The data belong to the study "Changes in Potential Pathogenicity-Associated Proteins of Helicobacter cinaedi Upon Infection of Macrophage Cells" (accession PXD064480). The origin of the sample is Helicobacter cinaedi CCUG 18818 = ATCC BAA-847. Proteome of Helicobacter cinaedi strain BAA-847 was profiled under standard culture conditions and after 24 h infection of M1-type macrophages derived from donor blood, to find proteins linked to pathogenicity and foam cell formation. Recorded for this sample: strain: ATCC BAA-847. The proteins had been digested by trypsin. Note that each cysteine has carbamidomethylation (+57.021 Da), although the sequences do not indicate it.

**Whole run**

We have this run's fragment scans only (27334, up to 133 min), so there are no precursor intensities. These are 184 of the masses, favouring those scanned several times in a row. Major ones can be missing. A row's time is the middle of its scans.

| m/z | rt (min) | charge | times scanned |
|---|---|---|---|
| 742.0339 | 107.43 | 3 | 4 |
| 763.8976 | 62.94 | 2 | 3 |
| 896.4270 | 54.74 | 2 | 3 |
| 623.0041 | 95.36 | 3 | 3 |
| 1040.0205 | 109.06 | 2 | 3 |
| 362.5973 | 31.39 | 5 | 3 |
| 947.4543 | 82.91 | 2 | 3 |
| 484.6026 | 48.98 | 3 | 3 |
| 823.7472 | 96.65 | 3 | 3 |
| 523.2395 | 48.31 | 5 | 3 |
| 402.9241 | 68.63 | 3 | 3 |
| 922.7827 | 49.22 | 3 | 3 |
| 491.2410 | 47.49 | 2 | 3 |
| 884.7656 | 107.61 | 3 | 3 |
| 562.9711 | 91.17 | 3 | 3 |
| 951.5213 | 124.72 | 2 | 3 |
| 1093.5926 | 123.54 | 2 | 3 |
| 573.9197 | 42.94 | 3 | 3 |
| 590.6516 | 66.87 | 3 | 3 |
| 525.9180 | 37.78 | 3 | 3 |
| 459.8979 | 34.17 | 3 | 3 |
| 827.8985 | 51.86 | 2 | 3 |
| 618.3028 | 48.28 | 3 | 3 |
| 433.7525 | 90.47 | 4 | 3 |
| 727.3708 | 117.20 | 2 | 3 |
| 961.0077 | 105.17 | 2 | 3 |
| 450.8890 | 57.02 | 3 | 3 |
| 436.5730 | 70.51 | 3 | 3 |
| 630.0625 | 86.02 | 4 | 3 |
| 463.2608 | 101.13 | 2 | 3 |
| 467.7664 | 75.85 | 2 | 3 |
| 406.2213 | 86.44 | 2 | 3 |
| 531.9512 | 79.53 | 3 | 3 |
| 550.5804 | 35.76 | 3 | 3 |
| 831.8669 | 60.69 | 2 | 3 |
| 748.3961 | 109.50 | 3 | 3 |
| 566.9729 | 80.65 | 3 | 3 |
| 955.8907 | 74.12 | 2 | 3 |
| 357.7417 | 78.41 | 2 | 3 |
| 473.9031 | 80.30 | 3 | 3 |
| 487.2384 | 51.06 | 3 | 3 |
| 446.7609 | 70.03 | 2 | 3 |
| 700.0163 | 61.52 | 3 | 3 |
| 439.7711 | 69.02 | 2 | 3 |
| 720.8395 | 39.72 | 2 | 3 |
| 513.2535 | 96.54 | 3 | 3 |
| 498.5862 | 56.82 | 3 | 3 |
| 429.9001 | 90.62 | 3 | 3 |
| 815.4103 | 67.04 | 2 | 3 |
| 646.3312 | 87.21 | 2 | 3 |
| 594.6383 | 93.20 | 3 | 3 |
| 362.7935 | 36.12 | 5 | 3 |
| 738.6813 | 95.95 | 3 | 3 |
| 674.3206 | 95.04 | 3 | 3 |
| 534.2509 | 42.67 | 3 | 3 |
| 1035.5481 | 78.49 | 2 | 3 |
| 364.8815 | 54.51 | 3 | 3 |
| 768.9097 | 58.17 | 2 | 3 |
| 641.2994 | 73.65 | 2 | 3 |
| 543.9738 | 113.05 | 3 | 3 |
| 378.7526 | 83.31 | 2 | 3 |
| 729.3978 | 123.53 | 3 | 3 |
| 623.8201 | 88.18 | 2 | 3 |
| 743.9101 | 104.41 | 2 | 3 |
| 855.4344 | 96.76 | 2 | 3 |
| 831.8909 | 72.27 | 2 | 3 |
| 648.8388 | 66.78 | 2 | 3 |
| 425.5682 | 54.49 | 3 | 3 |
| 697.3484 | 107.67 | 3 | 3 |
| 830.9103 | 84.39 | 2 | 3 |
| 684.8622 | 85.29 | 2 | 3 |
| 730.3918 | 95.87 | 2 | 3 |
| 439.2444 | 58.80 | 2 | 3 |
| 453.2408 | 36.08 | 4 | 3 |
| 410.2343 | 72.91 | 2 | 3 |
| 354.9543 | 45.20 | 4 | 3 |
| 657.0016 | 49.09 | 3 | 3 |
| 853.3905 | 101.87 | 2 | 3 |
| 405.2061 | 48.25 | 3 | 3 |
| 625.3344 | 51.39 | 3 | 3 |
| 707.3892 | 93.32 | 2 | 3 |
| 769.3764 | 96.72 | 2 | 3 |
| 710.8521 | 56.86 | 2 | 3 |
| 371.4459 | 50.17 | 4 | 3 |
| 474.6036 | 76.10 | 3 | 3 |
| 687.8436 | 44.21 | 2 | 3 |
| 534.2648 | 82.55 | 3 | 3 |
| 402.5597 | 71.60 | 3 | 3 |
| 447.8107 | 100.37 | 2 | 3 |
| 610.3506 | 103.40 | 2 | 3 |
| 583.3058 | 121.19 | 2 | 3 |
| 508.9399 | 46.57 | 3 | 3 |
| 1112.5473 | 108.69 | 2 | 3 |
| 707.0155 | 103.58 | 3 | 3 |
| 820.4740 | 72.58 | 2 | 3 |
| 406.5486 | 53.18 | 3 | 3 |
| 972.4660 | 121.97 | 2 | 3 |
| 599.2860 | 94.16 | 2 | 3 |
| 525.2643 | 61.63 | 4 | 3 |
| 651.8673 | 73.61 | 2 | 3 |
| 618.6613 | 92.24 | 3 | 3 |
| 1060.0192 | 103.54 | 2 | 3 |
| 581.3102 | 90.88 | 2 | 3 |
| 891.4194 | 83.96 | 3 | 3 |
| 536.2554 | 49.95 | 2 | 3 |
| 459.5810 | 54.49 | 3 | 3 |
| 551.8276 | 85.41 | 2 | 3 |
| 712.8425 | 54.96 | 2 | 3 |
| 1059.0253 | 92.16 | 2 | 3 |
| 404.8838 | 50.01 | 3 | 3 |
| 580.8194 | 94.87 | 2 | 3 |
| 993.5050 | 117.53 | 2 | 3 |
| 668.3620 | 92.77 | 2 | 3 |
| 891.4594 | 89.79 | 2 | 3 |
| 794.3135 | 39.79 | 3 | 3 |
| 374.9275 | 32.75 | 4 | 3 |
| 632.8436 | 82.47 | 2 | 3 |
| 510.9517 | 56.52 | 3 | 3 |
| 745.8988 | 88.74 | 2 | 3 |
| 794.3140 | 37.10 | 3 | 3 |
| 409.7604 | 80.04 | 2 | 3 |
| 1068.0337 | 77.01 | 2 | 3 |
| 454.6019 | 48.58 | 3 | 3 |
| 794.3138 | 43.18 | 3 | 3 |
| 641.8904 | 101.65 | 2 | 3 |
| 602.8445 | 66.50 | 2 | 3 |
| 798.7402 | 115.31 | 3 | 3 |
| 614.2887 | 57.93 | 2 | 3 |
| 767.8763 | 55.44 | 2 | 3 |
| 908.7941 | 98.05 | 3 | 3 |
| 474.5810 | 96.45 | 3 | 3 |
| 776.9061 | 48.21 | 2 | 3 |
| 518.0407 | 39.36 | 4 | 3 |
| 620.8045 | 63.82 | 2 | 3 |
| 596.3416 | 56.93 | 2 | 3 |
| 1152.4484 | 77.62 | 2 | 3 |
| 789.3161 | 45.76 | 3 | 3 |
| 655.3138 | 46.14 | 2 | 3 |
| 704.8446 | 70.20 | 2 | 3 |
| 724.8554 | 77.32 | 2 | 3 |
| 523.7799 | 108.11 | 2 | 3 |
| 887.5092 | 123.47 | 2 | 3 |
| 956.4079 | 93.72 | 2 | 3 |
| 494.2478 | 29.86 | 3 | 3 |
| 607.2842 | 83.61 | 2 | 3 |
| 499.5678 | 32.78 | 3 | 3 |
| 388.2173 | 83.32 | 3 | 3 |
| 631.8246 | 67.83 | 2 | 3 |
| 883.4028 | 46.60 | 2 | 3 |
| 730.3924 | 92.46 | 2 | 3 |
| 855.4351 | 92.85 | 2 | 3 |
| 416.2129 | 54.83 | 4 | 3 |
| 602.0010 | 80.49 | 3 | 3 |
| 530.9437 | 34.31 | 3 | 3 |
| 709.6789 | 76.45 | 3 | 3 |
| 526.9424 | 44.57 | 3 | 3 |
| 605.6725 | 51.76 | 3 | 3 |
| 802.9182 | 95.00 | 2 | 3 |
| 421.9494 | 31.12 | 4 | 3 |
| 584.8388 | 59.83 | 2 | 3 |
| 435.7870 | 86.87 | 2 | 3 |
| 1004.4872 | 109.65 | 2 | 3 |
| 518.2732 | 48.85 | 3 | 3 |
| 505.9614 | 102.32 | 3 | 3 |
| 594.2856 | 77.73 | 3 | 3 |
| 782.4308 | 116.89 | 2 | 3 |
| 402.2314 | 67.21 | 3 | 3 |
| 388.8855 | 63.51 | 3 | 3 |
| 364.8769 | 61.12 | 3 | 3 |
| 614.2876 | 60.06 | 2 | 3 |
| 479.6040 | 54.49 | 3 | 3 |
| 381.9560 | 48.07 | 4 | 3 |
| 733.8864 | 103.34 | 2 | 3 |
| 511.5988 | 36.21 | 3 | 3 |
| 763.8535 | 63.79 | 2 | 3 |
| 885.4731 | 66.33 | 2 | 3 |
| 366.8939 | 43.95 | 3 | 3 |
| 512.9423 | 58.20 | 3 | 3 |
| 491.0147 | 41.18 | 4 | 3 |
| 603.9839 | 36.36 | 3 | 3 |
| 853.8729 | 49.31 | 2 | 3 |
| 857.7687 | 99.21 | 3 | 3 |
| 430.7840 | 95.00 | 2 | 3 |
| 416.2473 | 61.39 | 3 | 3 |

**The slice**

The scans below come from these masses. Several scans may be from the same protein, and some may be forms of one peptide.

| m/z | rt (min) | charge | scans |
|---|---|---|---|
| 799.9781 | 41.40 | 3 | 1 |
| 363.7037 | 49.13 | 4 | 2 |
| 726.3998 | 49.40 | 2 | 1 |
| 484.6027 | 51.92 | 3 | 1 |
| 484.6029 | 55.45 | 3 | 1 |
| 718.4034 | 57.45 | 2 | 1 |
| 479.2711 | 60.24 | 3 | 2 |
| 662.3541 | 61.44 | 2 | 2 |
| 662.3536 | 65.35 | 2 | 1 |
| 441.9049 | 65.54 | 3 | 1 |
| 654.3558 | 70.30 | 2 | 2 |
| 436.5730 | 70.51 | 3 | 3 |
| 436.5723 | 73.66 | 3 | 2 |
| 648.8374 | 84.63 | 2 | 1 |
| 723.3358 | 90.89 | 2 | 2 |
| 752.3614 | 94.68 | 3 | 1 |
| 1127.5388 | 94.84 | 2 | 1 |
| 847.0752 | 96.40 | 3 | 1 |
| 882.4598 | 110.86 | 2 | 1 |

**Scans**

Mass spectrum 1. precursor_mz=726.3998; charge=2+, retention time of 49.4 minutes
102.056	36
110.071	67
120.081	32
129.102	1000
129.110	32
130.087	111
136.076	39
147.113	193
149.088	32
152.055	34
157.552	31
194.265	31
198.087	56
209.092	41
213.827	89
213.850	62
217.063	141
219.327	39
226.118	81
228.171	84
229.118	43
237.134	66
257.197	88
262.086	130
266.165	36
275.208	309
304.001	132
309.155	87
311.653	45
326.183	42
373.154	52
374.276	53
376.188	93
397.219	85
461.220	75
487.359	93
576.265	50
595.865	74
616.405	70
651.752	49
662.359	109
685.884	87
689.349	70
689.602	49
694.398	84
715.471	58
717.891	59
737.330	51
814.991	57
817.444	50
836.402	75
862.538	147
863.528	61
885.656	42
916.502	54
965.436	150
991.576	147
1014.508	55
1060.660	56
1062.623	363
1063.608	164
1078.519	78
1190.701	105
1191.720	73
Fragment ions:
- 102.056: immonium E
- 120.081: immonium F
- 129.102: y1-H2O
- 130.087: y1-NH3
- 147.113: y1
- 198.087: b2-CH4SO
- 257.197: y2-H2O
- 262.086: b2
- 275.208: y2
- 326.183: b3-CH4SO
- 373.154: b3-NH3
- 374.276: y3
- 376.188: int EFV
- 397.219: b4-CH4SO
- 461.220: b4
- 487.359: y4
- 595.865: y10^2+
- 616.405: y5
- 694.398: prec-CH4SO^2+
- 715.471: y6
- 717.891: prec-NH3^2+
- 737.330: b6
- 836.402: b7
- 862.538: y7
- 965.436: b8
- 991.576: y8
- 1062.623: y9
- 1078.519: b9
- 1190.701: y10
ID: M(+15.99)NKAEFVELVKK [0.99]
Source protein: DNA-binding protein HU (hup, A0AAI8QHU3)

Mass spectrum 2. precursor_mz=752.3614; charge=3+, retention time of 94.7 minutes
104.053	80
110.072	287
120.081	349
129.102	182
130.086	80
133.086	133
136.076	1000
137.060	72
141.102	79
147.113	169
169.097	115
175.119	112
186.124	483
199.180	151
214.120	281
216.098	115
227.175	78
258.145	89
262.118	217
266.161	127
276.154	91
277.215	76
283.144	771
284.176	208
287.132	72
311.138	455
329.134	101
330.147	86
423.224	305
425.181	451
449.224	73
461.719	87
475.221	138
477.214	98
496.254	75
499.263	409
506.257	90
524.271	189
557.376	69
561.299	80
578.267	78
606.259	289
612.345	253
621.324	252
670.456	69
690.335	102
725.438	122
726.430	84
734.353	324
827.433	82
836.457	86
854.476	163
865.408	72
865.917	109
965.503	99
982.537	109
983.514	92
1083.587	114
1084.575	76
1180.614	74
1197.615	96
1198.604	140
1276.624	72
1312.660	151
Fragment ions:
- 104.053: immonium M
- 110.072: immonium H
- 120.081: immonium F
- 129.102: y1-H2O
- 130.086: y1-NH3
- 136.076: immonium Y
- 147.113: y1
- 186.124: int NV-CO
- 199.180: int LL-CO
- 214.120: int NV
- 216.098: int NT
- 227.175: int LL
- 262.118: int FN
- 266.161: y2-H2O
- 283.144: a2
- 284.176: y2
- 311.138: b2
- 425.181: b3
- 499.263: y4
- 578.267: b5-NH3
- 612.345: y5
- 725.438: y6
- 836.457: y7-H2O
- 854.476: y7
- 865.408: y16^2+
- 865.917: y16^2+ iso1
- 965.503: y8-NH3
- 982.537: y8
- 1083.587: y9
- 1180.614: y10-NH3
- 1197.615: y10
- 1312.660: y11
ID: YFNVAGASMDNTQELLSQHK picked at isotope +2 [0.99]
Source protein: UDP-glucose 4-epimerase (galE, A0AAI8MNU2)

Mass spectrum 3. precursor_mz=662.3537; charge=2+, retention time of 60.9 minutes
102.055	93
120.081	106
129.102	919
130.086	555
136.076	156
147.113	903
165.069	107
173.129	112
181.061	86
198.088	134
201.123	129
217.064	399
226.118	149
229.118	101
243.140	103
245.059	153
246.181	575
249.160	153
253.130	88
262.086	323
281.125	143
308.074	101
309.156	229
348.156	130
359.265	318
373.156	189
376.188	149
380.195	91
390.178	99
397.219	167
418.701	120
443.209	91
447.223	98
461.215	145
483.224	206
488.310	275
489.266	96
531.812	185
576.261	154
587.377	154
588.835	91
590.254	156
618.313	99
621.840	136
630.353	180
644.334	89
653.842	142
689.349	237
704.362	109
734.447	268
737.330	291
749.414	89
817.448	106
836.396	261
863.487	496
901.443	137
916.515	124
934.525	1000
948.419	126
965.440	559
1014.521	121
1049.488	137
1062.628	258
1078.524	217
Against scan 1, this peptide measures about 128.09 Da lighter. Shared peaks include scan 1's b2, b4, b6, b7, b8, b9 and y1. Shifted by that mass: that scan's y3 to 246.181 (y2 here), y4 to 359.265 (y3 here), y5 to 488.310 (y4 here), y6 to 587.377 (y5 here), y7 to 734.447 (y6 here).
Fragment ions:
- 102.055: immonium E
- 120.081: immonium F
- 129.102: y1-H2O
- 130.086: y1-NH3
- 147.113: y1
- 198.088: b2-CH4SO
- 201.123: int VE-CO
- 229.118: int VE
- 245.059: b2-NH3
- 246.181: y2
- 262.086: b2
- 348.156: int AEF
- 359.265: y3
- 373.156: b3-NH3
- 376.188: int EFV
- 390.178: b3
- 397.219: b4-CH4SO
- 418.701: b7^2+
- 443.209: b4-H2O
- 447.223: int AEFV
- 461.215: b4
- 483.224: b8^2+
- 488.310: y4
- 531.812: y9^2+
- 587.377: y5
- 588.835: y10^2+
- 630.353: prec-CH4SO^2+
- 653.842: prec-NH3^2+
- 734.447: y6
- 737.330: b6
- 836.396: b7
- 863.487: y7
- 901.443: b8-CH4SO
- 916.515: y8-H2O
- 934.525: y8
- 948.419: b8-NH3
- 965.440: b8
- 1014.521: b9-CH4SO
- 1062.628: y9
- 1078.524: b9
ID: M(+15.99)NKAEFVELVK [0.99]
Source protein: DNA-binding protein HU (hup, A0AAI8QHU3)

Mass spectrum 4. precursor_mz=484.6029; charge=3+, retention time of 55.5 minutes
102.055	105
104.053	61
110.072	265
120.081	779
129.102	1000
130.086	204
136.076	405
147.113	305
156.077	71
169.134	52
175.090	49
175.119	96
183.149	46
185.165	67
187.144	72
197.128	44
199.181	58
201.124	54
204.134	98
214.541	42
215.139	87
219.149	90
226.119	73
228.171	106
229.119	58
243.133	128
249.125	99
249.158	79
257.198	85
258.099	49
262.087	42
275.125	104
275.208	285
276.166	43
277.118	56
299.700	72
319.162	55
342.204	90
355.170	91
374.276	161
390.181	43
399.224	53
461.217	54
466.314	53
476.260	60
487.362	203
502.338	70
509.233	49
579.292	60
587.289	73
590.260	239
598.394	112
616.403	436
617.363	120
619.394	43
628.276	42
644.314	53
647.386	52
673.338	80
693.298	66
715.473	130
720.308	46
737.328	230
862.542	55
The same neutral mass as scan 1, at another charge, but 6 min later. The peaks in common include that scan's b6, y1, y2, y3, y4, y5, y6 and y7.
Fragment ions:
- 102.055: immonium E
- 104.053: immonium M
- 120.081: immonium F
- 129.102: y1-H2O
- 130.086: y1-NH3
- 147.113: y1
- 201.124: int VE-CO
- 215.139: int EL-CO
- 228.171: int VK
- 229.119: int VE
- 243.133: int EL
- 249.125: int EF-CO
- 257.198: y2-H2O
- 262.087: b2
- 275.208: y2
- 277.118: int EF
- 299.700: y5-H2O^2+
- 342.204: int VEL
- 374.276: y3
- 390.181: b3
- 461.217: b4
- 487.362: y4
- 590.260: b5
- 598.394: y5-H2O
- 616.403: y5
- 715.473: y6
- 720.308: b6-NH3
- 737.328: b6
- 862.542: y7
ID: M(+15.99)NKAEFVELVKK [0.99]
Source protein: DNA-binding protein HU (hup, A0AAI8QHU3)

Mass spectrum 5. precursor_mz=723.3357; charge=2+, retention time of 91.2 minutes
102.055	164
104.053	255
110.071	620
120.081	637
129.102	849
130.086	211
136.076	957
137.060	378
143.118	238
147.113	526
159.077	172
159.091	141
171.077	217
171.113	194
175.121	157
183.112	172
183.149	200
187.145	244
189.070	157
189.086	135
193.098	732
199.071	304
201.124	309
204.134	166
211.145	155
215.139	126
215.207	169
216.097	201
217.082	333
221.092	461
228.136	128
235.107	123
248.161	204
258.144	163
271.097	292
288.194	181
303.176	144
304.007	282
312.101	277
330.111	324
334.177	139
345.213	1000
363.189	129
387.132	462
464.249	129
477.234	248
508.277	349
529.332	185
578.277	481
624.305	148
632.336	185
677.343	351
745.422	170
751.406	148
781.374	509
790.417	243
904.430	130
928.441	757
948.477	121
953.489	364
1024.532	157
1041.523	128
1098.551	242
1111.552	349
Fragment ions:
- 102.055: a1
- 104.053: immonium M
- 120.081: immonium F
- 129.102: y1-H2O
- 130.086: y1-NH3
- 136.076: immonium Y
- 147.113: y1
- 189.086: a2
- 199.071: b2-H2O
- 217.082: b2
- 248.161: y2
- 330.111: b3-H2O
- 345.213: y3
- 387.132: b4-H2O
- 508.277: y4
- 781.374: y7
- 928.441: y8
- 1041.523: y9
- 1098.551: y10
ID: ESMGIFGTDYPTK [0.99]
Source protein: UDP-glucose 4-epimerase (galE, A0AAI8MNU2)

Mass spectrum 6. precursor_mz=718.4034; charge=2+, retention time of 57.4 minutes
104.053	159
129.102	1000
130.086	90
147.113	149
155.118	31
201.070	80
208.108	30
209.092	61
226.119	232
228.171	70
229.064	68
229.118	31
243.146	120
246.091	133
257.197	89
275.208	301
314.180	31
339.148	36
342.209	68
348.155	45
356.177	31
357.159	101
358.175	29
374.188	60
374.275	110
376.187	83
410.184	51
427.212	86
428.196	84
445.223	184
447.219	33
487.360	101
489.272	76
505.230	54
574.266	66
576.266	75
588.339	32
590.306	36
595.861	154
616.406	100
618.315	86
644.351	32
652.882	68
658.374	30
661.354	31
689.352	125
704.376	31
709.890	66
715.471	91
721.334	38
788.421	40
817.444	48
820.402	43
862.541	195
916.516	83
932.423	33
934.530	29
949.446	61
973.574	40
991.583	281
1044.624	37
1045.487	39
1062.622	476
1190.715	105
Relative to scan 1, this peptide measures about 15.99 Da lighter. The peaks in common include scan 1's y4, y5, y6, y7, y8, y9, y10 and y10^2+. Moved by the same mass: that scan's b2 to 246.091, b4 to 445.223, b6 to 721.334, b7 to 820.402, b8 to 949.446.
Fragment ions:
- 104.053: immonium M
- 129.102: y1-H2O
- 130.086: y1-NH3
- 147.113: y1
- 228.171: int VK
- 229.064: b2-NH3
- 229.118: int VE
- 243.146: int NK
- 246.091: b2
- 257.197: y2-H2O
- 275.208: y2
- 314.180: int NKA
- 348.155: int AEF
- 356.177: b3-H2O
- 357.159: b3-NH3
- 358.175: int EFV-H2O
- 374.188: b3
- 374.275: y3
- 376.187: int EFV
- 427.212: b4-H2O
- 428.196: b4-NH3
- 445.223: b4
- 487.360: y4
- 489.272: int FVEL
- 505.230: int EFVE
- 574.266: b5
- 595.861: y10^2+
- 616.406: y5
- 652.882: y11^2+
- 709.890: prec-NH3^2+
- 715.471: y6
- 721.334: b6
- 820.402: b7
- 862.541: y7
- 932.423: b8-NH3
- 949.446: b8
- 973.574: y8-H2O
- 991.583: y8
- 1062.622: y9
- 1190.715: y10
ID: MNKAEFVELVKK [0.99]
Source protein: DNA-binding protein HU (hup, A0AAI8QHU3)

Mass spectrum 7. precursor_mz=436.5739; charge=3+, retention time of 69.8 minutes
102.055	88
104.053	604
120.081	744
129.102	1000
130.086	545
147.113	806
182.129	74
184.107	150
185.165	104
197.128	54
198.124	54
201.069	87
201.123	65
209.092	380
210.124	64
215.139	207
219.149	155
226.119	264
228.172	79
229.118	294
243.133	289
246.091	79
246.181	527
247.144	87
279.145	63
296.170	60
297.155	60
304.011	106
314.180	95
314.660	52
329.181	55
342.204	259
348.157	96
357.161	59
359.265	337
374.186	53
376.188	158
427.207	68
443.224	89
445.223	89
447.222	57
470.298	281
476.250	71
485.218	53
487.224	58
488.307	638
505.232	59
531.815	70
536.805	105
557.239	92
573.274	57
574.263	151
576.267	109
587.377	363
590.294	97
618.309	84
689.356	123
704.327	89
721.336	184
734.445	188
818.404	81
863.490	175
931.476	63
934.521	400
Against scan 3, the neutral mass is about 15.99 Da lighter. Shared peaks include scan 3's y2, y3, y4, y5, y6, y7, y8 and y9^2+. Moved by the same mass: scan 3's b2 to 246.091, b3 to 374.186, b4 to 445.223, b6 to 721.336.
Fragment ions:
- 102.055: immonium E
- 104.053: immonium M
- 120.081: immonium F
- 129.102: y1-H2O
- 130.086: y1-NH3
- 147.113: y1
- 201.123: int VE-CO
- 215.139: int EL-CO
- 219.149: int FV-CO
- 228.172: y2-H2O
- 229.118: int VE
- 243.133: int EL
- 246.091: b2
- 246.181: y2
- 247.144: int FV
- 314.180: int NKA
- 329.181: int KAE
- 342.204: int VEL
- 348.157: int AEF
- 357.161: b3-NH3
- 359.265: y3
- 374.186: b3
- 376.188: int EFV
- 427.207: b4-H2O
- 443.224: int NKAE
- 445.223: b4
- 447.222: int AEFV
- 470.298: y4-H2O
- 476.250: int KAEF
- 488.307: y4
- 505.232: int EFVE
- 531.815: y9^2+
- 557.239: b5-NH3
- 574.263: b5
- 587.377: y5
- 721.336: b6
- 734.445: y6
- 863.490: y7
- 934.521: y8
ID: MNKAEFVELVK [0.99]
Source protein: DNA-binding protein HU (hup, A0AAI8QHU3)

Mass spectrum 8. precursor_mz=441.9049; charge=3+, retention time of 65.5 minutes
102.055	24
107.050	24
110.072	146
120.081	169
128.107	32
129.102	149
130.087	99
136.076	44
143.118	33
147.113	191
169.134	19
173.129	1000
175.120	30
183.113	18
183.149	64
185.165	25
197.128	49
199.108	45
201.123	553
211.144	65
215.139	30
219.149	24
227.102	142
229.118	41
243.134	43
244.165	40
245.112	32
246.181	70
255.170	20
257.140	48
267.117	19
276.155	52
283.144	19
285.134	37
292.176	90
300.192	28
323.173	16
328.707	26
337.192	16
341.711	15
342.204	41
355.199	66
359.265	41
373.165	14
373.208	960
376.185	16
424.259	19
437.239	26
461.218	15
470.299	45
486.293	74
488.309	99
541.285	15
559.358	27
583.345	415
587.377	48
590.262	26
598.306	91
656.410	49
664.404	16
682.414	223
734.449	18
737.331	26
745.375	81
The same neutral mass as scan 3, in a different charge state, but 5 min later. The peaks in common include scan 3's b4, b6, y1, y2, y3, y4, y5 and y6.
Fragment ions:
- 102.055: immonium E
- 120.081: immonium F
- 129.102: y1-H2O
- 130.087: y1-NH3
- 147.113: y1
- 246.181: y2
- 359.265: y3
- 461.218: b4
- 470.299: y4-H2O
- 488.309: y4
- 587.377: y5
- 590.262: b5
- 734.449: y6
- 737.331: b6
ID: M(+15.99)NKAEFVELVK [0.90]
Source protein: DNA-binding protein HU (hup, A0AAI8QHU3)
Another precursor seems to contribute: SIVPLPEK (2+), giving b2 201.123, y2 276.155, b3 300.192, y3 373.208, y4 486.293, y5 583.345, y6 682.414

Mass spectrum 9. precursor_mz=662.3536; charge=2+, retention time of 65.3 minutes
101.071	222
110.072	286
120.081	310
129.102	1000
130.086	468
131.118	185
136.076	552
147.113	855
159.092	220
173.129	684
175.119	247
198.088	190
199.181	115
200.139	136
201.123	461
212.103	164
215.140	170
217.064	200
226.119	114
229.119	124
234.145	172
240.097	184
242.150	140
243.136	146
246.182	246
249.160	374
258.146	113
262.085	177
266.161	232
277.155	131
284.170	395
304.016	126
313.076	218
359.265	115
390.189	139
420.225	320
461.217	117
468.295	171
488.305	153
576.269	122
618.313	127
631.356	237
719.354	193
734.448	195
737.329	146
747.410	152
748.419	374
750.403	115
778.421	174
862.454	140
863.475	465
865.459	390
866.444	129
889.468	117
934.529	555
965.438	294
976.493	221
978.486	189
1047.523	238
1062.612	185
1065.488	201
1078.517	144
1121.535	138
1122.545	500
The same precursor as scan 3, but 4 min later. Recurring here: that scan's y1, y2, y3, y4, y6, y7, y8 and y9.
Fragment ions:
- 120.081: immonium F
- 129.102: y1-H2O
- 130.086: y1-NH3
- 147.113: y1
- 198.088: b2-CH4SO
- 246.182: y2
- 262.085: b2
- 359.265: y3
- 461.217: b4
- 488.305: y4
- 734.448: y6
- 737.329: b6
- 863.475: y7
- 934.529: y8
- 965.438: b8
- 1062.612: y9
- 1078.517: b9
ID: M(+15.99)NKAEFVELVK [0.99]
Source protein: DNA-binding protein HU (hup, A0AAI8QHU3)

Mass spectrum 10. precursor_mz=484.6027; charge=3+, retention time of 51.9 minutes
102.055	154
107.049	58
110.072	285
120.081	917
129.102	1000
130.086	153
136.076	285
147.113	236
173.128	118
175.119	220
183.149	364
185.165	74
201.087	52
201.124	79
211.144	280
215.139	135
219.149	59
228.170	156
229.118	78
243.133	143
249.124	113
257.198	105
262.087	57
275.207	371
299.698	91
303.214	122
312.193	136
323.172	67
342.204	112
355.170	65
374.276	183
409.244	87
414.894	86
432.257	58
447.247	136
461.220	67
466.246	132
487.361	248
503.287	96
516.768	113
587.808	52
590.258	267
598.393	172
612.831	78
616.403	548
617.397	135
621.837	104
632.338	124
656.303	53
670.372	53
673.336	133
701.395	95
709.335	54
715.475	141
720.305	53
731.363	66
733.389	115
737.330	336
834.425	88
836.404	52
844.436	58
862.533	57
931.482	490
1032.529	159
The same precursor as scan 4, but 4 min earlier. The peaks in common include that scan's b6, y1, y2, y3, y4, y5, y6 and y7.
Fragment ions:
- 102.055: immonium E
- 120.081: immonium F
- 129.102: y1-H2O
- 130.086: y1-NH3
- 147.113: y1
- 257.198: y2-H2O
- 262.087: b2
- 275.207: y2
- 299.698: y5-H2O^2+
- 342.204: int VEL
- 374.276: y3
- 461.220: b4
- 487.361: y4
- 590.258: b5
- 598.393: y5-H2O
- 616.403: y5
- 673.336: b6-CH4SO
- 709.335: a6
- 715.475: y6
- 720.305: b6-NH3
- 737.330: b6
- 836.404: b7
- 862.533: y7
ID: M(+15.99)NKAEFVELVKK [0.99]
Source protein: DNA-binding protein HU (hup, A0AAI8QHU3)
Another precursor seems to contribute: IPPLTPTTEAEKR (3+), giving y1 175.119, b2 211.144, y2 303.214, y3 432.257, y5 632.338, y6 733.389, y8 931.482, y9 1032.529

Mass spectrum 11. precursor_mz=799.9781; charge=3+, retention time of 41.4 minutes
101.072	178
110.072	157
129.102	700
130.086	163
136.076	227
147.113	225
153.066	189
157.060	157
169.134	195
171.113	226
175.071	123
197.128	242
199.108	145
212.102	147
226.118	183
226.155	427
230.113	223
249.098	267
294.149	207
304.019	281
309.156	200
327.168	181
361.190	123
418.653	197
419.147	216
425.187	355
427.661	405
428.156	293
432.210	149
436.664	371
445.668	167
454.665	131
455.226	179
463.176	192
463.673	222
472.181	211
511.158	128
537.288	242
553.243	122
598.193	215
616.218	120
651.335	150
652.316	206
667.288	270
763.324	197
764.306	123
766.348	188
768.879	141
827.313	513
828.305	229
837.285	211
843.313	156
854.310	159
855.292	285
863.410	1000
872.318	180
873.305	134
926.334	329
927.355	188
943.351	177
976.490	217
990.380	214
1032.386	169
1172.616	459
Fragment ions: nothing assigned
ID: no peptide assigned

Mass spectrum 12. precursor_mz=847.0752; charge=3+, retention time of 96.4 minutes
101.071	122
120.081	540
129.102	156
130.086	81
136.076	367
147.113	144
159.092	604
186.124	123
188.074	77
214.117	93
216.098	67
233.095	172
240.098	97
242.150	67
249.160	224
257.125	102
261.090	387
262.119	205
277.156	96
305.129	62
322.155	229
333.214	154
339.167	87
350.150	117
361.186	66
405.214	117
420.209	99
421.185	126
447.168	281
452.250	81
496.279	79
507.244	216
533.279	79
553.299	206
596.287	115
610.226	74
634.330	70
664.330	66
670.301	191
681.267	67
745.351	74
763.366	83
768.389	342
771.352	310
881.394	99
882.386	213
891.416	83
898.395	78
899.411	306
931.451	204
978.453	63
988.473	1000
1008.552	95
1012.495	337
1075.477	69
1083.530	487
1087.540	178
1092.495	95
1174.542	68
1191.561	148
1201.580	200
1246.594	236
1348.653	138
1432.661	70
Fragment ions:
- 101.071: immonium Q
- 120.081: immonium F
- 129.102: y1-H2O
- 130.086: y1-NH3
- 136.076: immonium Y
- 147.113: y1
- 186.124: int NV-CO
- 214.117: int NV
- 216.098: int QS
- 242.150: int LQ
- 249.160: a2
- 257.125: int QQ
- 262.119: int FN
- 277.156: b2
- 333.214: y3
- 361.186: int NVF
- 405.214: b3
- 496.279: y4
- 533.279: b4
- 553.299: y5
- 664.330: y6-NH3
- 745.351: b6-H2O
- 763.366: b6
- 768.389: y7
- 891.416: b7
- 931.451: y8
- 978.453: b8
- 988.473: y9
- 1075.477: b9-NH3
- 1087.540: y10
- 1092.495: b9
- 1174.542: b10-NH3
- 1191.561: b10
- 1201.580: y11
- 1348.653: y12
ID: YLQQTEQSNVFNVGYSQGYSVK [0.99]
Source protein: UDP-glucose 4-epimerase (galE, A0AAI8MNU2)
Another precursor seems to contribute: MEWYAIQTYSGSEK (2+), giving b2 261.090, y4 420.209, b3 447.168, y5 507.244, y6 670.301, b5 681.267, y7 771.352, y8 899.411, y9 1012.495, y10 1083.530, y11 1246.594

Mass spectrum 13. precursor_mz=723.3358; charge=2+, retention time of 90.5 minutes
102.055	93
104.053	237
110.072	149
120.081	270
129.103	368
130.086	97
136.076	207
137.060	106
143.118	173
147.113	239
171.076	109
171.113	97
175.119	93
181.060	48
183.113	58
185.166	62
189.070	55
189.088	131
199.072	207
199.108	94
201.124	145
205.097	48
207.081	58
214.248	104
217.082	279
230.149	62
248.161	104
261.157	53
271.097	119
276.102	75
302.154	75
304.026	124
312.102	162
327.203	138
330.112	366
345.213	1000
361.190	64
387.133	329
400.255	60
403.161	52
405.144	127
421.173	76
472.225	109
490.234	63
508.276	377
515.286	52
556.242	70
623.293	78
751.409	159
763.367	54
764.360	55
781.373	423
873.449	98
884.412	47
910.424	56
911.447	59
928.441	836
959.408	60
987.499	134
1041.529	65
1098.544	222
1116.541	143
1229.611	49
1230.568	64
Same precursor as scan 5. Recurring here: scan 5's y1, y2, y3, y4, y7, y8, y9 and y10.
Fragment ions:
- 102.055: a1
- 104.053: immonium M
- 120.081: immonium F
- 129.103: y1-H2O
- 130.086: y1-NH3
- 136.076: immonium Y
- 143.118: int GI-CO
- 147.113: y1
- 171.113: int GI
- 189.070: int MG
- 189.088: a2
- 199.072: b2-H2O
- 199.108: int PT
- 205.097: int FG
- 217.082: b2
- 230.149: y2-H2O
- 248.161: y2
- 276.102: int SMG
- 302.154: int MGI
- 327.203: y3-H2O
- 330.112: b3-H2O
- 345.213: y3
- 387.133: b4-H2O
- 405.144: b4
- 421.173: int FGTD
- 508.276: y4
- 763.367: y7-H2O
- 781.373: y7
- 910.424: y8-H2O
- 928.441: y8
- 1041.529: y9
- 1098.544: y10
ID: ESMGIFGTDYPTK [0.99]
Source protein: UDP-glucose 4-epimerase (galE, A0AAI8MNU2)

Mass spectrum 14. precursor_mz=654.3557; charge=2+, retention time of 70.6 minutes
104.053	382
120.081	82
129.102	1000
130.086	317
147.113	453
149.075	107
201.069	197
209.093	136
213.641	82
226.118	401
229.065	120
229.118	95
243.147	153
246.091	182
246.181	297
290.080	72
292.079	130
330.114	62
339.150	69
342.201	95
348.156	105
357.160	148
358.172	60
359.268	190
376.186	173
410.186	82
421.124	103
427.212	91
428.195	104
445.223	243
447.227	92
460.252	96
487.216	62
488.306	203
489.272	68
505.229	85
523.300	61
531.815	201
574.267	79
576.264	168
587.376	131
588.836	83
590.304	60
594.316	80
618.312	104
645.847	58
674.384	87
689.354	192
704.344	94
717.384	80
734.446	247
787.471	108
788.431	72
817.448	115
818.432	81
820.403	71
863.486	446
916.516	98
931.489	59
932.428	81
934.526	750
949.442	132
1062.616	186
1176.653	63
Same neutral mass as scan 7, in a different charge state. Shared peaks include scan 7's y2, y3, y4, y5, y6, y7, y8 and y9^2+.
Fragment ions:
- 104.053: immonium M
- 120.081: immonium F
- 129.102: y1-H2O
- 130.086: y1-NH3
- 147.113: y1
- 229.065: b2-NH3
- 229.118: int VE
- 243.147: int NK
- 246.091: b2
- 246.181: y2
- 342.201: int VEL
- 348.156: int AEF
- 357.160: b3-NH3
- 359.268: y3
- 376.186: int EFV
- 427.212: b4-H2O
- 428.195: b4-NH3
- 445.223: b4
- 447.227: int AEFV
- 488.306: y4
- 489.272: int FVEL
- 505.229: int EFVE
- 523.300: y9-NH3^2+
- 531.815: y9^2+
- 574.267: b5
- 587.376: y5
- 588.836: y10^2+
- 645.847: prec-NH3^2+
- 734.446: y6
- 820.403: b7
- 863.486: y7
- 916.516: y8-H2O
- 934.526: y8
- 949.442: b8
- 1062.616: y9
- 1176.653: y10
ID: MNKAEFVELVK [0.99]
Source protein: DNA-binding protein HU (hup, A0AAI8QHU3)

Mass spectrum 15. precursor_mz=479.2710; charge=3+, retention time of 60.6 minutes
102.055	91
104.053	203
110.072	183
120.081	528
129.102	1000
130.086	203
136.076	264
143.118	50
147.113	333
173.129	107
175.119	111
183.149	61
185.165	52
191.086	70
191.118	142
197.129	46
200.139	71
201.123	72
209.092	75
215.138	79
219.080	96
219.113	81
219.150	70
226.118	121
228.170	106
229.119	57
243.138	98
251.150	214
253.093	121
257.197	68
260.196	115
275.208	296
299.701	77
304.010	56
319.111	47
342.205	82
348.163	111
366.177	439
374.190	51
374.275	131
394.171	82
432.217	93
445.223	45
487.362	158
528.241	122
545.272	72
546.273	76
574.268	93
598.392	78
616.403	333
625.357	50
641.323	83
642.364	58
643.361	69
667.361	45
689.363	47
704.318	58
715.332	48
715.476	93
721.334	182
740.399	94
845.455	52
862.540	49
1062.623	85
The same neutral mass as scan 6, at another charge, but 3 min later. The peaks in common include that scan's y1, y2, y3, y4, y5, y6, y7 and y9.
Fragment ions:
- 102.055: immonium E
- 104.053: immonium M
- 120.081: immonium F
- 129.102: y1-H2O
- 130.086: y1-NH3
- 147.113: y1
- 257.197: y2-H2O
- 275.208: y2
- 299.701: y5-H2O^2+
- 342.205: int VEL
- 374.190: b3
- 374.275: y3
- 445.223: b4
- 487.362: y4
- 546.273: a5
- 574.268: b5
- 598.392: y5-H2O
- 616.403: y5
- 715.476: y6
- 721.334: b6
- 862.540: y7
- 1062.623: y9
ID: MNKAEFVELVKK [0.99]
Source protein: DNA-binding protein HU (hup, A0AAI8QHU3)

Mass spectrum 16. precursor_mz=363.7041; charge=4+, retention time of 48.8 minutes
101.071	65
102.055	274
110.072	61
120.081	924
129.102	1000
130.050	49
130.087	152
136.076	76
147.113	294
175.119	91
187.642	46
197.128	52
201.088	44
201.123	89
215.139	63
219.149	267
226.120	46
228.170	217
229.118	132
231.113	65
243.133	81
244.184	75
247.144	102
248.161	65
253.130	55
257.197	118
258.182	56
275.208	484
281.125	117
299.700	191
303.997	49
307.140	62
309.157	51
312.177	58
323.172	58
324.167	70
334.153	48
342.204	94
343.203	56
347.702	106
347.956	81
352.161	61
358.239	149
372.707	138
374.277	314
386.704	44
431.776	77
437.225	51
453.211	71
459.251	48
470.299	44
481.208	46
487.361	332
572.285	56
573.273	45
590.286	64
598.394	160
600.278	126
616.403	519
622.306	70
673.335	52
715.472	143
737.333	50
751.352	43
Same neutral mass as scan 4, in a different charge state, but 7 min earlier. The peaks in common include that scan's b6, y1, y2, y3, y4, y5 and y6.
Fragment ions:
- 102.055: immonium E
- 120.081: immonium F
- 129.102: y1-H2O
- 130.087: y1-NH3
- 147.113: y1
- 187.642: y3^2+
- 201.088: int AE
- 201.123: int VE-CO
- 215.139: int EL-CO
- 219.149: int FV-CO
- 228.170: int VK
- 229.118: int VE
- 231.113: b4^2+
- 243.133: int EL
- 244.184: y4^2+
- 247.144: int FV
- 257.197: y2-H2O
- 258.182: y2-NH3
- 275.208: y2
- 299.700: y5-H2O^2+
- 342.204: int VEL
- 347.702: prec-CH4SO^4+
- 347.956: prec-CH4SO^4+ iso1
- 358.239: y6^2+
- 374.277: y3
- 431.776: y7^2+
- 470.299: int ELVK
- 487.361: y4
- 598.394: y5-H2O
- 616.403: y5
- 673.335: b6-CH4SO
- 715.472: y6
- 737.333: b6
ID: M(+15.99)NKAEFVELVKK [0.99]
Source protein: DNA-binding protein HU (hup, A0AAI8QHU3)

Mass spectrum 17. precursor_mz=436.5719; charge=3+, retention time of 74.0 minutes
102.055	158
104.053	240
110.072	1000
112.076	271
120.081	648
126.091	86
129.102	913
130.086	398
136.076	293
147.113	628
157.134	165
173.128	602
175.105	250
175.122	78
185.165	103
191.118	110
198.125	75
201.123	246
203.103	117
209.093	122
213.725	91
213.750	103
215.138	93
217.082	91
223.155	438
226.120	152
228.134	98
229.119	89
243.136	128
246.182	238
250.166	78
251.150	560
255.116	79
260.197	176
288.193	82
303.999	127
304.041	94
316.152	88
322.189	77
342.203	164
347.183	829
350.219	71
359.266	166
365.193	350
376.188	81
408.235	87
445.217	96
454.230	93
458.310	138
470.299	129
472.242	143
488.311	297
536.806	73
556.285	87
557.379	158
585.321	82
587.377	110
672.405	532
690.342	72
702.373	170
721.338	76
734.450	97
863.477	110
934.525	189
The same neutral mass as scan 14, at another charge, but 3 min later. The peaks in common include scan 14's y1, y2, y3, y4, y5, y6, y7 and y8.
Fragment ions:
- 102.055: immonium E
- 104.053: immonium M
- 120.081: immonium F
- 129.102: y1-H2O
- 130.086: y1-NH3
- 147.113: y1
- 246.182: y2
- 342.203: int VEL
- 359.266: y3
- 376.188: int EFV
- 445.217: b4
- 470.299: y4-H2O
- 488.311: y4
- 587.377: y5
- 721.338: b6
- 734.450: y6
- 863.477: y7
- 934.525: y8
ID: MNKAEFVELVK [0.99]
Source protein: DNA-binding protein HU (hup, A0AAI8QHU3)

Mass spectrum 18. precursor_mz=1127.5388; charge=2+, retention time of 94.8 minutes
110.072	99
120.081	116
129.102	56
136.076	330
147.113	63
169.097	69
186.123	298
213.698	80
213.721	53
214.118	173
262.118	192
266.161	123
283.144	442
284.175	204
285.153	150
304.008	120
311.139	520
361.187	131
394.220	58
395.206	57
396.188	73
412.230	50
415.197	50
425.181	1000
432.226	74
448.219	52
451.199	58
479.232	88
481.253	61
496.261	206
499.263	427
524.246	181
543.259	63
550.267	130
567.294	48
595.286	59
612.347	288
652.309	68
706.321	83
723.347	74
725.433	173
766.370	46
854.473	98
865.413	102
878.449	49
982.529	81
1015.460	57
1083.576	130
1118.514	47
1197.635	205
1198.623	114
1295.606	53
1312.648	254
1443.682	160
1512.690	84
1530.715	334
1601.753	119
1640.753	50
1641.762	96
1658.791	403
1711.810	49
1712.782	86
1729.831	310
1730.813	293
Fragment ions:
- 110.072: immonium H
- 120.081: immonium F
- 129.102: y1-H2O
- 136.076: immonium Y
- 147.113: y1
- 186.123: int NV-CO
- 214.118: int NV
- 262.118: int FN
- 266.161: y2-H2O
- 283.144: a2
- 284.175: y2
- 311.139: b2
- 361.187: int FNV
- 394.220: y3-H2O
- 395.206: y3-NH3
- 412.230: y3
- 425.181: b3
- 432.226: int FNVA
- 481.253: y4-H2O
- 499.263: y4
- 524.246: b4
- 567.294: a5
- 595.286: b5
- 612.347: y5
- 652.309: b6
- 706.321: b7-NH3
- 723.347: b7
- 725.433: y6
- 854.473: y7
- 865.413: y16^2+
- 982.529: y8
- 1083.576: y9
- 1118.514: prec-NH3^2+
- 1197.635: y10
- 1295.606: y11-NH3
- 1312.648: y11
- 1443.682: y12
- 1512.690: y13-H2O
- 1530.715: y13
- 1601.753: y14
- 1640.753: y15-H2O
- 1641.762: y15-NH3
- 1658.791: y15
- 1711.810: y16-H2O
- 1712.782: y16-NH3
- 1729.831: y16
ID: YFNVAGASMDNTQELLSQHK picked at isotope +1 [0.99]
Source protein: UDP-glucose 4-epimerase (galE, A0AAI8MNU2)

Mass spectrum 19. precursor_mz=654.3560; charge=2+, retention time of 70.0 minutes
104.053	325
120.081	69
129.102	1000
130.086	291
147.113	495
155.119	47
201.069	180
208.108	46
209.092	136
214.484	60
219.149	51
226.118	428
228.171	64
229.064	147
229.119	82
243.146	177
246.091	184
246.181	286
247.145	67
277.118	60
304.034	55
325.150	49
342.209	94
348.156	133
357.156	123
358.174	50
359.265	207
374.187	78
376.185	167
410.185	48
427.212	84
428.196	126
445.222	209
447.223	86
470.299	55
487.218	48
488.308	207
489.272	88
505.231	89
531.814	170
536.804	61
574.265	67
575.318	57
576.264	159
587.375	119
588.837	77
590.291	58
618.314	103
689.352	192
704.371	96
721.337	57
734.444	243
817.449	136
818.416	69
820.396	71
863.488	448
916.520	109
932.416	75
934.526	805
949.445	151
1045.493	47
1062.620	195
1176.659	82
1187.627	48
Same precursor as scan 14. The peaks in common include that scan's y5, y6, y7, y8, y9, y9^2+, y10 and y10^2+.
Fragment ions:
- 104.053: immonium M
- 120.081: immonium F
- 129.102: y1-H2O
- 130.086: y1-NH3
- 147.113: y1
- 219.149: int FV-CO
- 228.171: y2-H2O
- 229.064: b2-NH3
- 229.119: int VE
- 243.146: int NK
- 246.091: b2
- 246.181: y2
- 247.145: int FV
- 277.118: int EF
- 348.156: int AEF
- 357.156: b3-NH3
- 358.174: int EFV-H2O
- 359.265: y3
- 374.187: b3
- 376.185: int EFV
- 427.212: b4-H2O
- 428.196: b4-NH3
- 445.222: b4
- 447.223: int AEFV
- 470.299: y4-H2O
- 488.308: y4
- 489.272: int FVEL
- 505.231: int EFVE
- 531.814: y9^2+
- 574.265: b5
- 587.375: y5
- 588.837: y10^2+
- 721.337: b6
- 734.444: y6
- 820.396: b7
- 863.488: y7
- 916.520: y8-H2O
- 932.416: b8-NH3
- 934.526: y8
- 949.445: b8
- 1045.493: b9-NH3
- 1062.620: y9
- 1176.659: y10
ID: MNKAEFVELVK [0.99]
Source protein: DNA-binding protein HU (hup, A0AAI8QHU3)

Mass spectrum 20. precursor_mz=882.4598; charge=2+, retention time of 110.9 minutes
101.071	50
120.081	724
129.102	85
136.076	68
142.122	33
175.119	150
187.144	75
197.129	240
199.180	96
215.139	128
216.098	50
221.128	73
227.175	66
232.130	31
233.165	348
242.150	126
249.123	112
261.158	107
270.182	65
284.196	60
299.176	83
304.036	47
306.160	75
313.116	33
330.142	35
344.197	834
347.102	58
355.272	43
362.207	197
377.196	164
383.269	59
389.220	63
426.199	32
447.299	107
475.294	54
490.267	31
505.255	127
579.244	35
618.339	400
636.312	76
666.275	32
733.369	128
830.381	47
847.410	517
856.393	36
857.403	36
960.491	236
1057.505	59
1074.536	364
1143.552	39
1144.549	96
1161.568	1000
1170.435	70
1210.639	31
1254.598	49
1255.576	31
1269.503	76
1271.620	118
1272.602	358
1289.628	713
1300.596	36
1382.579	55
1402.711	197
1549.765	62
Fragment ions:
- 101.071: immonium Q
- 120.081: immonium F
- 175.119: y1
- 187.144: a2
- 197.129: b2-H2O
- 215.139: b2
- 216.098: int QS
- 221.128: int TF-CO
- 233.165: int FI-CO
- 242.150: int IQ
- 249.123: int TF
- 261.158: int FI
- 306.160: y2
- 330.142: int QSN
- 344.197: b3-H2O
- 362.207: b3
- 377.196: y3
- 389.220: int FIQ
- 447.299: a4
- 475.294: b4
- 490.267: int TFIQ
- 505.255: y4
- 618.339: y5
- 636.312: y11-H2O^2+
- 733.369: y6
- 830.381: y7-NH3
- 847.410: y7
- 960.491: y8
- 1057.505: y9-NH3
- 1074.536: y9
- 1143.552: y10-H2O
- 1144.549: y10-NH3
- 1161.568: y10
- 1271.620: y11-H2O
- 1272.602: y11-NH3
- 1289.628: y11
- 1402.711: y12
ID: LTFIQSNINDLQAMR [0.99]
Source protein: UDP-glucose 4-epimerase (galE, A0AAI8MNU2)
Another precursor seems to contribute: LIGVLVMEDESGMDEK (2+), giving b2 227.175, b3 284.196, y5 579.244, y6 666.275, y10 1170.435, y11 1269.503, y12 1382.579

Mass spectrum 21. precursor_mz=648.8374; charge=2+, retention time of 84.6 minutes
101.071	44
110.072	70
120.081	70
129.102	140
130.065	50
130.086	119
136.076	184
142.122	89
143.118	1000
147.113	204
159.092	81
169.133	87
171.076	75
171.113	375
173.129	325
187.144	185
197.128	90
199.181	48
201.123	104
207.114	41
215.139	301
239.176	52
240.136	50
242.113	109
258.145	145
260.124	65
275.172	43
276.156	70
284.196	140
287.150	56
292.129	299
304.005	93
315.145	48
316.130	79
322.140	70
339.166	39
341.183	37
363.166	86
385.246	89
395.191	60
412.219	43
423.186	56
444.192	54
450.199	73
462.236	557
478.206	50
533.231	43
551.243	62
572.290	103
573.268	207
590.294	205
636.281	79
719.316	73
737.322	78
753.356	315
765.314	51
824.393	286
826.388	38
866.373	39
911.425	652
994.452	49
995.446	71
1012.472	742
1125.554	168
Fragment ions:
- 101.071: immonium Q
- 129.102: y1-H2O
- 130.086: y1-NH3
- 136.076: immonium Y
- 143.118: a2
- 147.113: y1
- 159.092: immonium W
- 171.113: b2
- 187.144: int IT-CO
- 197.128: int IT-H2O
- 215.139: int IT
- 242.113: int TSA-H2O
- 258.145: y2-H2O
- 260.124: int TSA
- 276.156: y2
- 284.196: b3
- 287.150: int QW-CO
- 292.129: int YQ
- 315.145: int QW
- 316.130: int WE
- 322.140: int SAY
- 363.166: int AYQ
- 385.246: b4
- 423.186: int TSAY
- 450.199: int SAYQ
- 462.236: y3
- 478.206: int YQW
- 573.268: y4-NH3
- 590.294: y4
- 753.356: y5
- 824.393: y6
- 911.425: y7
- 995.446: y8-NH3
- 1012.472: y8
- 1125.554: y9
ID: GIITSAYQWEK picked at isotope +1 [0.99]
Source protein: UDP-glucose 4-epimerase (galE, A0AAI8MNU2)

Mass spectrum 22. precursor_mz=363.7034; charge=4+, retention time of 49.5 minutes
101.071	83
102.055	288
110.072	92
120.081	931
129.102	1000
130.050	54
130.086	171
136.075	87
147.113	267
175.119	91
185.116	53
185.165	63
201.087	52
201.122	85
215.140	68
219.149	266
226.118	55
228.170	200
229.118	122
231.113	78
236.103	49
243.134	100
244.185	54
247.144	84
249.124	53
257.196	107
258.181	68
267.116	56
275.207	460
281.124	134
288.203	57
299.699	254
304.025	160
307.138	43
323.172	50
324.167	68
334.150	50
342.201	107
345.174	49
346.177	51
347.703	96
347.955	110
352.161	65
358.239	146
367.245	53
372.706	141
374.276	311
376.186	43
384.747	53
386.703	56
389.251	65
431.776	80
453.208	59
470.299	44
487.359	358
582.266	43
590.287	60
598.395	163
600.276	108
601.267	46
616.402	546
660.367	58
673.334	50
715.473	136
Same neutral mass as scan 1, in a different charge state and at about the same time. Shared peaks include scan 1's y1, y2, y3, y4, y5 and y6.
Fragment ions:
- 102.055: immonium E
- 120.081: immonium F
- 129.102: y1-H2O
- 130.086: y1-NH3
- 147.113: y1
- 201.087: int AE
- 201.122: int VE-CO
- 215.140: int EL-CO
- 219.149: int FV-CO
- 228.170: int VK
- 229.118: int VE
- 231.113: b4^2+
- 243.134: int EL
- 244.185: y4^2+
- 247.144: int FV
- 257.196: y2-H2O
- 258.181: y2-NH3
- 275.207: y2
- 299.699: y5-H2O^2+
- 342.201: int VEL
- 347.703: prec-CH4SO^4+
- 347.955: prec-CH4SO^4+ iso1
- 358.239: y6^2+
- 374.276: y3
- 376.186: int EFV
- 431.776: y7^2+
- 470.299: int ELVK
- 487.359: y4
- 598.395: y5-H2O
- 616.402: y5
- 673.334: b6-CH4SO
- 715.473: y6
ID: M(+15.99)NKAEFVELVKK [0.99]
Source protein: DNA-binding protein HU (hup, A0AAI8QHU3)

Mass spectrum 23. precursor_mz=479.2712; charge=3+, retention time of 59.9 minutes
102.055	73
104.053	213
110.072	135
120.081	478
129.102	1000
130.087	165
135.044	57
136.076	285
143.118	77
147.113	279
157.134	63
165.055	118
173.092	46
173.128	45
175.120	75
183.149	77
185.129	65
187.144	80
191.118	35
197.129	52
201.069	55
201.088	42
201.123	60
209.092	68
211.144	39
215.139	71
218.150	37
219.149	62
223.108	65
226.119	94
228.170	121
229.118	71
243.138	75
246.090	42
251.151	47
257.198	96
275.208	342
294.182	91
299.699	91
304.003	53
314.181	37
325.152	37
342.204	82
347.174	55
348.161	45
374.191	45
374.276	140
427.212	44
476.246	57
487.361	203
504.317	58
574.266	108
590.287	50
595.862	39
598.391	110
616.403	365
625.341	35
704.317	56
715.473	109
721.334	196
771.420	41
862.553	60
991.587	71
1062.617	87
Same neutral mass as scan 6, in a different charge state, but 2 min later. Shared peaks include scan 6's y2, y3, y4, y5, y6, y8, y9 and y10^2+.
Fragment ions:
- 102.055: immonium E
- 104.053: immonium M
- 120.081: immonium F
- 129.102: y1-H2O
- 130.087: y1-NH3
- 147.113: y1
- 173.092: int AE-CO
- 201.088: int AE
- 201.123: int VE-CO
- 228.170: int VK
- 229.118: int VE
- 246.090: b2
- 257.198: y2-H2O
- 275.208: y2
- 299.699: y5-H2O^2+
- 314.181: int NKA
- 342.204: int VEL
- 374.276: y3
- 427.212: b4-H2O
- 487.361: y4
- 574.266: b5
- 595.862: y10^2+
- 598.391: y5-H2O
- 616.403: y5
- 715.473: y6
- 721.334: b6
- 991.587: y8
- 1062.617: y9
ID: MNKAEFVELVKK [0.99]
Source protein: DNA-binding protein HU (hup, A0AAI8QHU3)

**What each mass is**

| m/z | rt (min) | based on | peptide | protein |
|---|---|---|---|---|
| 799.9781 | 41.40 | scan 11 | unlabelled | - |
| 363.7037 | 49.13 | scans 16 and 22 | M(+15.99)NKAEFVELVKK | hup |
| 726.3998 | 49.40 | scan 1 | M(+15.99)NKAEFVELVKK | hup |
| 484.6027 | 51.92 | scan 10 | M(+15.99)NKAEFVELVKK | hup |
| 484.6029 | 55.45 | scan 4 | M(+15.99)NKAEFVELVKK | hup |
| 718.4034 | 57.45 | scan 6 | MNKAEFVELVKK | hup |
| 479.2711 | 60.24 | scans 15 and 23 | MNKAEFVELVKK | hup |
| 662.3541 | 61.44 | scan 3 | M(+15.99)NKAEFVELVK | hup |
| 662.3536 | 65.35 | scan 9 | M(+15.99)NKAEFVELVK | hup |
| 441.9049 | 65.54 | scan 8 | M(+15.99)NKAEFVELVK | hup |
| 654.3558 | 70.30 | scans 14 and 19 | MNKAEFVELVK | hup |
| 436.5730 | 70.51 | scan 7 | MNKAEFVELVK | hup |
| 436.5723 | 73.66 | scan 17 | MNKAEFVELVK | hup |
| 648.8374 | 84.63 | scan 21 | GIITSAYQWEK picked at isotope +1 | galE |
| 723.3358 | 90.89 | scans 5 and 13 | ESMGIFGTDYPTK | galE |
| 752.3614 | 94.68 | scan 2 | YFNVAGASMDNTQELLSQHK picked at isotope +2 | galE |
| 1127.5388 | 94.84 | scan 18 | YFNVAGASMDNTQELLSQHK picked at isotope +1 | galE |
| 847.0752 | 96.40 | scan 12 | YLQQTEQSNVFNVGYSQGYSVK | galE |
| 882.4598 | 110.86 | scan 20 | LTFIQSNINDLQAMR | galE |

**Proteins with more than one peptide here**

- Scans 1, 3, 4, 6, 7, 8, 9, 10, 14, 15, 16, 17, 19, 22 and 23: 2 peptides of DNA-binding protein HU (hup, A0AAI8QHU3). These scans cover residues 1-12 of its 95 residues.
- Scans 2, 5, 12, 13, 18, 20 and 21: 5 peptides of UDP-glucose 4-epimerase (galE, A0AAI8MNU2). These scans cover residues 54-68, 180-199, 224-236, 260-281 and 332-342 of its 345 residues.